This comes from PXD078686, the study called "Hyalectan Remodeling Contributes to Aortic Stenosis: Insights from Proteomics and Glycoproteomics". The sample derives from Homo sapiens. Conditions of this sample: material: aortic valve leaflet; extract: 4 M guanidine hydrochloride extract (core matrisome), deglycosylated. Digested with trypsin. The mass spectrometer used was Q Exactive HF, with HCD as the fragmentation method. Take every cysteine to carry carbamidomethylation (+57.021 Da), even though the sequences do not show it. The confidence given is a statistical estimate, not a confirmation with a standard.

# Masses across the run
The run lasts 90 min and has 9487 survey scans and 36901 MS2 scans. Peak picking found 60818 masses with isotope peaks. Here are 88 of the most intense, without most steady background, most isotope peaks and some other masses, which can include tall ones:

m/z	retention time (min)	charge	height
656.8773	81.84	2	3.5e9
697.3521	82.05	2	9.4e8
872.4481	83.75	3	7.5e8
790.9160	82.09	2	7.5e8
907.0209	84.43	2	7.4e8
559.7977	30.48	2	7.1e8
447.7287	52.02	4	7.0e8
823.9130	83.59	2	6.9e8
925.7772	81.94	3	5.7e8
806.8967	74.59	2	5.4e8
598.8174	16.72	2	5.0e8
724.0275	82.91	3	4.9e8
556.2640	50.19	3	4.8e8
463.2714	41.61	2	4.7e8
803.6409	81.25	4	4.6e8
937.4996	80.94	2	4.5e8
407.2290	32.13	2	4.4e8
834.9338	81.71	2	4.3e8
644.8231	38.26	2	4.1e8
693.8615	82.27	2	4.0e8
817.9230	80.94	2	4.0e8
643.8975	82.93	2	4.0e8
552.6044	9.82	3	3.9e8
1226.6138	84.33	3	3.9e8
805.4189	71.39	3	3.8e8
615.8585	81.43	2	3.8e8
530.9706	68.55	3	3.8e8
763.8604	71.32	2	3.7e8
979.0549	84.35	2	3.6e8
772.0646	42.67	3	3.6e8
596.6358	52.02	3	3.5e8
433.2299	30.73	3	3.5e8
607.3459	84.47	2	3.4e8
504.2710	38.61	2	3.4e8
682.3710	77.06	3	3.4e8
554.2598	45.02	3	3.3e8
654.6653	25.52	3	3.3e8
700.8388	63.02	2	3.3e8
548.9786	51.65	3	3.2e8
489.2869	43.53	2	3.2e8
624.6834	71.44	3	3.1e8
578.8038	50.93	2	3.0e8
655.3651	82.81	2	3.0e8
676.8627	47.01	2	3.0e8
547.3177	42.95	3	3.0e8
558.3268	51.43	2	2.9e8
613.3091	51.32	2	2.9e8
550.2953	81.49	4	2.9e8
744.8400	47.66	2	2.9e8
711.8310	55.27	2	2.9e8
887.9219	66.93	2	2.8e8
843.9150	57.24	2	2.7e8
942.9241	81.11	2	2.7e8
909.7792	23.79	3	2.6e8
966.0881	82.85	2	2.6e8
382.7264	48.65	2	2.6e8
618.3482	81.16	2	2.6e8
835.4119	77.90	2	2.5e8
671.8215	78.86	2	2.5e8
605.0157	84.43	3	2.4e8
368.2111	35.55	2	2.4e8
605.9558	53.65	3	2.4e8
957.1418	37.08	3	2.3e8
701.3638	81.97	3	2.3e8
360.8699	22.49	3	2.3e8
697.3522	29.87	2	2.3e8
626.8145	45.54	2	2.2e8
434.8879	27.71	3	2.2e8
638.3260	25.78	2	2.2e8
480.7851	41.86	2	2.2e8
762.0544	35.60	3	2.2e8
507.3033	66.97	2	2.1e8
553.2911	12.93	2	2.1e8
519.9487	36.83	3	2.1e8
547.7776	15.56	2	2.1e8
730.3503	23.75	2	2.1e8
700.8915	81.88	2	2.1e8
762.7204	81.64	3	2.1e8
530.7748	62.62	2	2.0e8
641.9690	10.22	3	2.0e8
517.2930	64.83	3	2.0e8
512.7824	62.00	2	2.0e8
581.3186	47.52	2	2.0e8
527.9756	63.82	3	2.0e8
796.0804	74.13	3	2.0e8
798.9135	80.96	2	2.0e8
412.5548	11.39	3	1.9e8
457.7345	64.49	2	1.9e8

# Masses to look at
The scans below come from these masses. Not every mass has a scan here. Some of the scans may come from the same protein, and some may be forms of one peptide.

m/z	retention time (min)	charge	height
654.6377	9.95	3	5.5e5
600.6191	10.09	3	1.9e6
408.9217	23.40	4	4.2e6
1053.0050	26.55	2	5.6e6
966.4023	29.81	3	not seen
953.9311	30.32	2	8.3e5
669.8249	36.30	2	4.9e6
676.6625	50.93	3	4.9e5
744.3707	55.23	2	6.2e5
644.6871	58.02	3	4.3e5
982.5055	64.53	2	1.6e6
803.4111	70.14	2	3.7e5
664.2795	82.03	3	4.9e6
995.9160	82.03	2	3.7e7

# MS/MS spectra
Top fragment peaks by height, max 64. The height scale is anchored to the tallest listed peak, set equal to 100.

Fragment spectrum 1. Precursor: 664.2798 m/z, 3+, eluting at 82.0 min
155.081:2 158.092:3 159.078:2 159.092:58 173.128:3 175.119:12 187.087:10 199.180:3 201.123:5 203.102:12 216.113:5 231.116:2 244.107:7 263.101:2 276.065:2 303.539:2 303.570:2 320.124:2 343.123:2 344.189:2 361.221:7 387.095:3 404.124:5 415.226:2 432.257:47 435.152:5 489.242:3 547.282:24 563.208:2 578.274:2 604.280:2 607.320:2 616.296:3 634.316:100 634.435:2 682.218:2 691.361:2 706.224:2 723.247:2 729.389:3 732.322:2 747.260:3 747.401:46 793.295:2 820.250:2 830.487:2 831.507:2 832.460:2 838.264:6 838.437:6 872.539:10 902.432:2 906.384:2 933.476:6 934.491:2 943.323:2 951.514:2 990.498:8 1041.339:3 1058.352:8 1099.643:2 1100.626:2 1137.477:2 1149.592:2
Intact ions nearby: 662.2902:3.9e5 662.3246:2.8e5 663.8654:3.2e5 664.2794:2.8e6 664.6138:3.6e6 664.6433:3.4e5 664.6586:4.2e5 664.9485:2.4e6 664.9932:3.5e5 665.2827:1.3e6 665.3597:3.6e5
First choice: N[Deamidated]GFDQCDYGWLSDASVR
Confidence in the match: highly likely, 95%
From: Versican core protein (VCAN, P13611)
Peak assignments:
  158.092 y1-NH3
  159.078 internal-AS
  159.092 immonium W
  173.128 internal-LS-CO
  175.119 y1
  201.123 internal-LS
  216.113 internal-GW-CO
  244.107 internal-GW
  263.101 internal-FD
  276.065 internal-CD
  320.124 b3
  344.189 y3-NH3
  361.221 y3
  404.124 internal-DQC
  415.226 y4-NH3
  432.257 y4
  435.152 b4
  547.282 y5
  563.208 b5
  616.296 y6-H2O
  634.316 y6
  706.224 b6-NH3
  723.247 b6
  729.389 y7-H2O
  747.401 y7
  820.250 b7-H2O
  838.264 b7
  933.476 y8
  990.498 y9
  1041.339 b9-NH3
  1058.352 b9

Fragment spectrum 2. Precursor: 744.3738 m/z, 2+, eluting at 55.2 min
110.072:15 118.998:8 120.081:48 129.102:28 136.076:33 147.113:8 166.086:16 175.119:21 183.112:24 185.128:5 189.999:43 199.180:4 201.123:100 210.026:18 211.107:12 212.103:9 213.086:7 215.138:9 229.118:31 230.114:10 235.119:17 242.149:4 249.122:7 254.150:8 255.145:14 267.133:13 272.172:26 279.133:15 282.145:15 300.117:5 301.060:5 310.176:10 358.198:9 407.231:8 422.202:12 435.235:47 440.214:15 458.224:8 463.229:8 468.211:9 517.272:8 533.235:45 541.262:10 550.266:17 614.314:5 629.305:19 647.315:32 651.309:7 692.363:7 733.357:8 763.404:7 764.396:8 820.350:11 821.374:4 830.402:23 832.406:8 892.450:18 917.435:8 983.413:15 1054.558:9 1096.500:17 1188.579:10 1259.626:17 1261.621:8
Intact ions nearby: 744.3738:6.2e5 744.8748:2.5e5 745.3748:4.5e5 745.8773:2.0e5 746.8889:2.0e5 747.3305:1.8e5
First choice: EVAGTLSPHVETTF
Confidence in the match: almost certain, 99%
From: Versican core protein (VCAN, P13611)
Peak assignments:
  110.072 immonium H
  120.081 immonium F
  166.086 y1
  201.123 a2
  211.107 b2-H2O
  212.103 internal-AGT-H2O
  229.118 b2
  230.114 internal-AGT
  249.122 y2-H2O
  267.133 y2
  282.145 b3-H2O
  435.235 internal-LSPH
  440.214 b5-H2O
  458.224 b5
  463.229 internal-PHVE
  733.357 y6
  830.402 y7
  892.450 b9
  917.435 y8
  1188.579 y11
  1259.626 y12

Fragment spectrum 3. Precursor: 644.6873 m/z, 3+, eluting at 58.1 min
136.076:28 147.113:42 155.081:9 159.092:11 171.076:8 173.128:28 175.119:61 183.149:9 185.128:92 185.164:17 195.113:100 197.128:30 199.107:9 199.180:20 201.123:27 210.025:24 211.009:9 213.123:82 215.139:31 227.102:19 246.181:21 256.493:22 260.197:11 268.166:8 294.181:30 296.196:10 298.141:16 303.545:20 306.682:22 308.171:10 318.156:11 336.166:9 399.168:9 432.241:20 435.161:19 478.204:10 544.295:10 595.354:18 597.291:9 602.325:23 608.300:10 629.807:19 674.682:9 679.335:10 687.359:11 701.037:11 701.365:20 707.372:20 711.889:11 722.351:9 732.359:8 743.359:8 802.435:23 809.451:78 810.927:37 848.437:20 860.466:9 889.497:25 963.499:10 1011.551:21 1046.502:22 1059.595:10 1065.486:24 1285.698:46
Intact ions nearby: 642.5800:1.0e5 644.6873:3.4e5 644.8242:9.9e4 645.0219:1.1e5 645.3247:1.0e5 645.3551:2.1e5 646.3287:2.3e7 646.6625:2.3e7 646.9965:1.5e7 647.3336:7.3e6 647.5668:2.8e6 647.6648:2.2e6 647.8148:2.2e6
First choice: [Delta:H(2)C(2)]-VSVPTHPEAVGDASLTVVK
Confidence in the match: highly likely, 85%
Close rivals: another sequence or form, less likely, 15%
From: Versican core protein (VCAN, P13611)
Peak assignments:
  147.113 y1
  173.128 y3++
  185.128 a2
  195.113 b2-H2O
  197.128 internal-VP
  199.107 internal-PT
  201.123 internal-SL
  213.123 b2
  215.139 y4-NH3++
  227.102 internal-PE
  246.181 y2
  294.181 b3-H2O
  298.141 internal-PEA
  318.156 internal-PTH-H2O
  336.166 internal-PTH
  608.300 b12++
  711.889 y14++
  810.927 y16++
  860.466 y17++
  889.497 y9
  1059.595 y11
  1285.698 y13

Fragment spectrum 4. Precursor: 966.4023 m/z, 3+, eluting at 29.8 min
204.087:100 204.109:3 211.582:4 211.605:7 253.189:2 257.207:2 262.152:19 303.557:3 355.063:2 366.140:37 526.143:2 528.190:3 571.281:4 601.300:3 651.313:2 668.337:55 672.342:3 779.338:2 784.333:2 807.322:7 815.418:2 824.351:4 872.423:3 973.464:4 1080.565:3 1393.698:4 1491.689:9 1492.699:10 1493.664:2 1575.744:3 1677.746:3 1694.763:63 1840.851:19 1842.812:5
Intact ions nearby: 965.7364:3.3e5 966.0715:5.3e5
First choice: FEN[Glycan:HexNAc3Hex4Fuc1]QTGFPPPDSR via the M+2 peak
Confidence in the match: highly likely, 90%
From: Versican core protein (VCAN, P13611)
Peak assignments:
  204.087 ox HexNAc
  262.152 y2
  366.140 ox HexHexNAc
  528.190 ox Hex2HexNAc
  571.281 y5
  651.313 y6-NH3
  668.337 y6
  807.322 b7-NH3
  815.418 y7
  824.351 b7
  872.423 y8
  973.464 y9
  1491.689 Y0
  1492.699 Y0 isotope
  1694.763 Y1
  1840.851 Y1+Fuc

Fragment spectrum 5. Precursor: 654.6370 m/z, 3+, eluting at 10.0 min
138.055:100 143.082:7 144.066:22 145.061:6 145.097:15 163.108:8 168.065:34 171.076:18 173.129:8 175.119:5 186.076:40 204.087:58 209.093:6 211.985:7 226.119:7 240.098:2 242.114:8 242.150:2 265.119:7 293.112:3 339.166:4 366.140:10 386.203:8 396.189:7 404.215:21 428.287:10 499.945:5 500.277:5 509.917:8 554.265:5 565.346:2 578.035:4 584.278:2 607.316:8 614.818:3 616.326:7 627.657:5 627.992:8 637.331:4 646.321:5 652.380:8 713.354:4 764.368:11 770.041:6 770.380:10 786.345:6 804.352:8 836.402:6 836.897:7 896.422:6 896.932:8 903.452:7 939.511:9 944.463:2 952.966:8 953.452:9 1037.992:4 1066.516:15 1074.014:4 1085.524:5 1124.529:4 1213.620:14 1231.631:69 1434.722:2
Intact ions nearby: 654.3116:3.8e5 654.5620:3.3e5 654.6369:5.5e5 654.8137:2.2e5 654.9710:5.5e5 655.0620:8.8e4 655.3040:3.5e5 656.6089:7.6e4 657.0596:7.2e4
First choice: EYSTVSHPIAK and O-linked sugar of composition HexNAc2Hex2 (+730.264 Da), position not fixed by the fragments
Confidence in the match: highly likely, 90%
From: Versican core protein (VCAN, P13611)
Peak assignments:
  138.055 ox HexNAc fragment
  144.066 ox HexNAc fragment
  168.065 ox HexNAc-2H2O
  186.076 ox HexNAc-H2O
  204.087 ox HexNAc
  265.119 a2
  293.112 b2
  366.140 ox HexHexNAc
  428.287 y4
  565.346 y5
  652.380 y6
  786.345 b7-H2O
  804.352 b7
  1085.524 b10
  1231.631 Y0
  1434.722 Y1

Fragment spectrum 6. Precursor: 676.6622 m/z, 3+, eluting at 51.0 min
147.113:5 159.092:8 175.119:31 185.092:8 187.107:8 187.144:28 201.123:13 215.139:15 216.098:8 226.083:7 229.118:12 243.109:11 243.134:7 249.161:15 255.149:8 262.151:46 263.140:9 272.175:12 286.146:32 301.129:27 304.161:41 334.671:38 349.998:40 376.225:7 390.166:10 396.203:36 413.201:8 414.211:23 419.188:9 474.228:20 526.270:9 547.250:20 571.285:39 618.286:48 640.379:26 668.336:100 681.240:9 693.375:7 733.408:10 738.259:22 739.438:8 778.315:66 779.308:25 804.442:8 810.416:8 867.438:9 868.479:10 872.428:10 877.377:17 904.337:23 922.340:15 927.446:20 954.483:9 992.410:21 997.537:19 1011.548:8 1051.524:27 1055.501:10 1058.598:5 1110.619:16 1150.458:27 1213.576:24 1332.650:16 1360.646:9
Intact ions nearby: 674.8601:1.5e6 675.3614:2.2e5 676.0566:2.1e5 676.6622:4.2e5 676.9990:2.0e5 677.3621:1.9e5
First choice: TLYRFEN[Deamidated]QTGFPPPDSR via the M+2 peak
Confidence in the match: more likely than not, 70%
Close rivals: TLYRFENQ[Deamidated]TGFPPPDSR via the M+2 peak, less likely, 20%
From: Versican core protein (VCAN, P13611)
Peak assignments under the best match:
  175.119 y1
  187.144 a2
  215.139 b2
  262.151 y2
  286.146 y5++
  334.671 y6++
  474.228 y4
  571.285 y5
  668.336 y6
  810.416 b6
  872.428 y8

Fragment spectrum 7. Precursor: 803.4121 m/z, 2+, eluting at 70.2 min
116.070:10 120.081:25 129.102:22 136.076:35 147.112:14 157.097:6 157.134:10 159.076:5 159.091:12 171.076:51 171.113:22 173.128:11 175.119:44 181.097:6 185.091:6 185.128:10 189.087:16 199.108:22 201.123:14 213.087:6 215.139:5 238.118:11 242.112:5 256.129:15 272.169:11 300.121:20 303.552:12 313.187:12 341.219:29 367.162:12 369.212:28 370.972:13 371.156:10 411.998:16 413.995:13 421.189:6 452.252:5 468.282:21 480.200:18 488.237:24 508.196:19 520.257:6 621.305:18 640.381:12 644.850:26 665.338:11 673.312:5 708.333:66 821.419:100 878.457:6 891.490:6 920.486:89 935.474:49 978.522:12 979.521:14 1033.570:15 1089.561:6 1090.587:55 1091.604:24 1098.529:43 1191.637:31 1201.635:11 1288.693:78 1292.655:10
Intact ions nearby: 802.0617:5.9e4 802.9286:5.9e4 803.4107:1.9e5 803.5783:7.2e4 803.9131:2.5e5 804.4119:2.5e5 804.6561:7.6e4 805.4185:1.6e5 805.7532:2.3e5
First choice: STEPTGLVLSTVMDR
Confidence in the match: almost certain, 99%
From: Versican core protein (VCAN, P13611)
Peak assignments:
  159.076 internal-TG
  171.076 b2-H2O
  171.113 internal-GL
  173.128 internal-LS-CO
  175.119 y1
  181.097 internal-PT-H2O
  189.087 b2
  199.108 internal-PT
  201.123 internal-LS
  238.118 internal-PTG-H2O
  256.129 internal-PTG
  300.121 b3-H2O
  369.212 internal-PTGL
  421.189 y3
  468.282 internal-PTGLV
  520.257 y4
  621.305 y5
  644.850 y12++
  708.333 y6
  821.419 y7
  920.486 y8
  1033.570 y9
  1090.587 y10
  1191.637 y11
  1288.693 y12

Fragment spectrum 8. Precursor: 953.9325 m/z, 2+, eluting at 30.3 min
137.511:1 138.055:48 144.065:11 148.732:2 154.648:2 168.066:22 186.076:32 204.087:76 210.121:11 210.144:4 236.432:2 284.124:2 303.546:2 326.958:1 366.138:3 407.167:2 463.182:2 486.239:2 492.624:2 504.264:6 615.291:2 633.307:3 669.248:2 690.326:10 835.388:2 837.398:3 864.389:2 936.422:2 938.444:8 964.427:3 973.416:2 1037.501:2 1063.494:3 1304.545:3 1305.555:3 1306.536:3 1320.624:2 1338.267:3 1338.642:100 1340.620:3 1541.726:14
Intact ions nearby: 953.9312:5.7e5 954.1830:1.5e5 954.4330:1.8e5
First choice: ATEVTFGEEVEK with O-linked sugar of composition HexNAc2Hex1 (+568.212 Da) (unlocalised)
Confidence in the match: highly likely, 90%
From: Versican core protein (VCAN, P13611)
Peak assignments:
  138.055 ox HexNAc fragment
  144.065 ox HexNAc fragment
  168.066 ox HexNAc-2H2O
  186.076 ox HexNAc-H2O
  204.087 ox HexNAc
  284.124 b3-H2O
  366.138 ox HexHexNAc
  463.182 internal-FGEE
  504.264 y4
  615.291 y5-H2O
  633.307 y5
  690.326 y6
  835.388 b8
  837.398 y7
  938.444 y8
  964.427 b9
  1037.501 y9
  1063.494 b10
  1338.642 Y0
  1541.726 Y1

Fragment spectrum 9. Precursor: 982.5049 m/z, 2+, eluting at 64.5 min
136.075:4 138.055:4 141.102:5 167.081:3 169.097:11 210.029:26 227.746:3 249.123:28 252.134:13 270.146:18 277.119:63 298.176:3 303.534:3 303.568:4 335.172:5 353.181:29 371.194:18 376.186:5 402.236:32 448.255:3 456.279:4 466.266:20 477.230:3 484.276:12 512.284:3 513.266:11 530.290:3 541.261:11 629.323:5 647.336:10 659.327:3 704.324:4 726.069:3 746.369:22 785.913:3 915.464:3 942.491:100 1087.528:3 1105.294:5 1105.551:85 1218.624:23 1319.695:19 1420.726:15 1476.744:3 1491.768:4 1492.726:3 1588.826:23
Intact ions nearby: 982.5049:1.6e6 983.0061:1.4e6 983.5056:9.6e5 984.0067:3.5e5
First choice: FEVPATTIYPVSEQPSAK
Confidence in the match: almost certain, 99%
From: Versican core protein (VCAN, P13611)
Peak assignments:
  136.075 immonium Y
  141.102 internal-PA-CO
  169.097 internal-PA
  249.123 a2
  252.134 internal-PAT-H2O
  270.146 internal-PAT
  277.119 b2
  371.194 internal-PATT
  376.186 b3
  402.236 y4
  484.276 internal-PATTI
  512.284 y5-H2O
  513.266 y5-NH3
  530.290 y5
  541.261 internal-PVSEQ
  647.336 internal-PATTIY
  659.327 y6
  746.369 b7
  785.913 y15-H2O++
  942.491 y9
  1087.528 y10-H2O
  1105.551 y10
  1218.624 b11
  1319.695 y12
  1420.726 y13
  1491.768 y14
  1588.826 y15

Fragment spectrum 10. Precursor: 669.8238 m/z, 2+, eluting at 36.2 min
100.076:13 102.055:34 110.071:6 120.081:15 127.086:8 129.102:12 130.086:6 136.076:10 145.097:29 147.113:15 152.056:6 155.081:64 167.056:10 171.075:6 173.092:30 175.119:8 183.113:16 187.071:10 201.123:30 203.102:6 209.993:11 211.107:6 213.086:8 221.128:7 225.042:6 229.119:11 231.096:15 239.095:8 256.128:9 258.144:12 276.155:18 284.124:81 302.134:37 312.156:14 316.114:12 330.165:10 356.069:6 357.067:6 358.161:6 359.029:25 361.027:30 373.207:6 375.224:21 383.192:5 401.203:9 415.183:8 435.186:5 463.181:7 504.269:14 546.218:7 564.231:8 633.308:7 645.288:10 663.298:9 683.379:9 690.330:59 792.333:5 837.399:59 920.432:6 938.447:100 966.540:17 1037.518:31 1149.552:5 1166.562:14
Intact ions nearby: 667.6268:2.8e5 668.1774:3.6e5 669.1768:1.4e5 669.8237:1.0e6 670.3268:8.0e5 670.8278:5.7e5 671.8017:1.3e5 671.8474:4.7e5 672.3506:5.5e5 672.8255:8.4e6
First choice: ATEVTFGEEVEK
Confidence in the match: almost certain, 99%
From: Versican core protein (VCAN, P13611)
Peak assignments:
  102.055 immonium E
  120.081 immonium F
  129.102 y1-H2O
  130.086 y1-NH3
  145.097 a2
  147.113 y1
  155.081 b2-H2O
  173.092 b2
  183.113 internal-VT-H2O
  187.071 internal-GE
  201.123 internal-VT
  203.102 internal-TE-CO
  211.107 internal-EV-H2O
  213.086 internal-TE-H2O
  229.119 internal-EV
  231.096 internal-TE
  258.144 y2-H2O
  276.155 y2
  284.124 b3-H2O
  302.134 b3
  312.156 internal-TEV-H2O
  316.114 internal-GEE
  330.165 internal-TEV
  358.161 internal-EEV
  373.207 a4
  375.224 y3
  383.192 b4-H2O
  401.203 b4
  415.183 internal-GEEV
  435.186 internal-TFGE
  463.181 internal-FGEE
  504.269 y4
  633.308 y5
  690.330 y6
  837.399 y7
  920.432 y8-H2O
  938.447 y8
  1037.518 y9
  1166.562 y10

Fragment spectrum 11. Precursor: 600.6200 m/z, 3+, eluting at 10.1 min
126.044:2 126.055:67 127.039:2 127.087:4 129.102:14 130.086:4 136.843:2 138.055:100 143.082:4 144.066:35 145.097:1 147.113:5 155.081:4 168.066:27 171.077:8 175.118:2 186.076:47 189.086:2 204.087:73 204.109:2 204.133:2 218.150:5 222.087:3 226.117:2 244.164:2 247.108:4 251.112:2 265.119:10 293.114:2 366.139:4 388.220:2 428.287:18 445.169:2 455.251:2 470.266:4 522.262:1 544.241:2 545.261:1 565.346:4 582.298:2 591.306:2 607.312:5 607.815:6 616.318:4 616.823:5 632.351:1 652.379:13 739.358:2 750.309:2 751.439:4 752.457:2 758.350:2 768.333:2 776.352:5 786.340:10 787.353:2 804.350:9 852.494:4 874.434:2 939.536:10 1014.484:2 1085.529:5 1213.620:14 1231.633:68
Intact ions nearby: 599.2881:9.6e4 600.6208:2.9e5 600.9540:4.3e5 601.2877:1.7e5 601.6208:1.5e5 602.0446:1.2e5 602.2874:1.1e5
First choice: EYSTVSHPIAK plus O-linked sugar of composition HexNAc2Hex1 (+568.212 Da), site not determined
Confidence in the match: highly likely, 90%
From: Versican core protein (VCAN, P13611)
Peak assignments:
  129.102 y1-H2O
  130.086 y1-NH3
  138.055 ox HexNAc fragment
  144.066 ox HexNAc fragment
  147.113 y1
  168.066 ox HexNAc-2H2O
  171.077 internal-ST-H2O
  186.076 ox HexNAc-H2O
  189.086 internal-ST
  204.087 ox HexNAc
  218.150 y2
  265.119 a2
  293.114 b2
  366.139 ox HexHexNAc
  428.287 y4
  470.266 y9++
  565.346 y5
  616.318 Y0++
  616.823 Y0++ isotope
  652.379 y6
  751.439 y7
  786.340 b7-H2O
  804.350 b7
  852.494 y8
  939.536 y9
  1014.484 b9
  1085.529 b10
  1231.633 Y0

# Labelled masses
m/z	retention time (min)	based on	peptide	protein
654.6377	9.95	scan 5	EYSTVSHPIAK plus O-linked sugar of composition HexNAc2Hex2 (+730.264 Da), site not determined	VCAN
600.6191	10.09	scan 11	EYSTVSHPIAK, carrying O-linked sugar of composition HexNAc2Hex1 (+568.212 Da) at an undetermined site	VCAN
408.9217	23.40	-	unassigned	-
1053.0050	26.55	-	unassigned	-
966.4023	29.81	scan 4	FEN[Glycan:HexNAc3Hex4Fuc1]QTGFPPPDSR via the M+2 peak	VCAN
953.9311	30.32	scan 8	ATEVTFGEEVEK and O-linked sugar of composition HexNAc2Hex1 (+568.212 Da), position not fixed by the fragments	VCAN
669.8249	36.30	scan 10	ATEVTFGEEVEK	VCAN
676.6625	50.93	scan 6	TLYRFEN[Deamidated]QTGFPPPDSR via the M+2 peak (uncertain)	VCAN
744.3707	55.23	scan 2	EVAGTLSPHVETTF	VCAN
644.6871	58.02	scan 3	[Delta:H(2)C(2)]-VSVPTHPEAVGDASLTVVK	VCAN
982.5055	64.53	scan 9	FEVPATTIYPVSEQPSAK	VCAN
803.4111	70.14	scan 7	STEPTGLVLSTVMDR	VCAN
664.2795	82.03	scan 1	N[Deamidated]GFDQCDYGWLSDASVR	VCAN
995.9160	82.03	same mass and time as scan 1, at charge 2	N[Deamidated]GFDQCDYGWLSDASVR	VCAN

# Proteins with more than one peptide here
- Scans 1, 2, 3, 4, 5, 6, 7, 8, 9, 10 and 11: 9 peptides of Versican core protein (VCAN, P13611). These scans cover residues 101-119, 289-305, 324-340, 1565-1576, 1682-1699, 1865-1893 and 1940-1950 of its 3396 residues.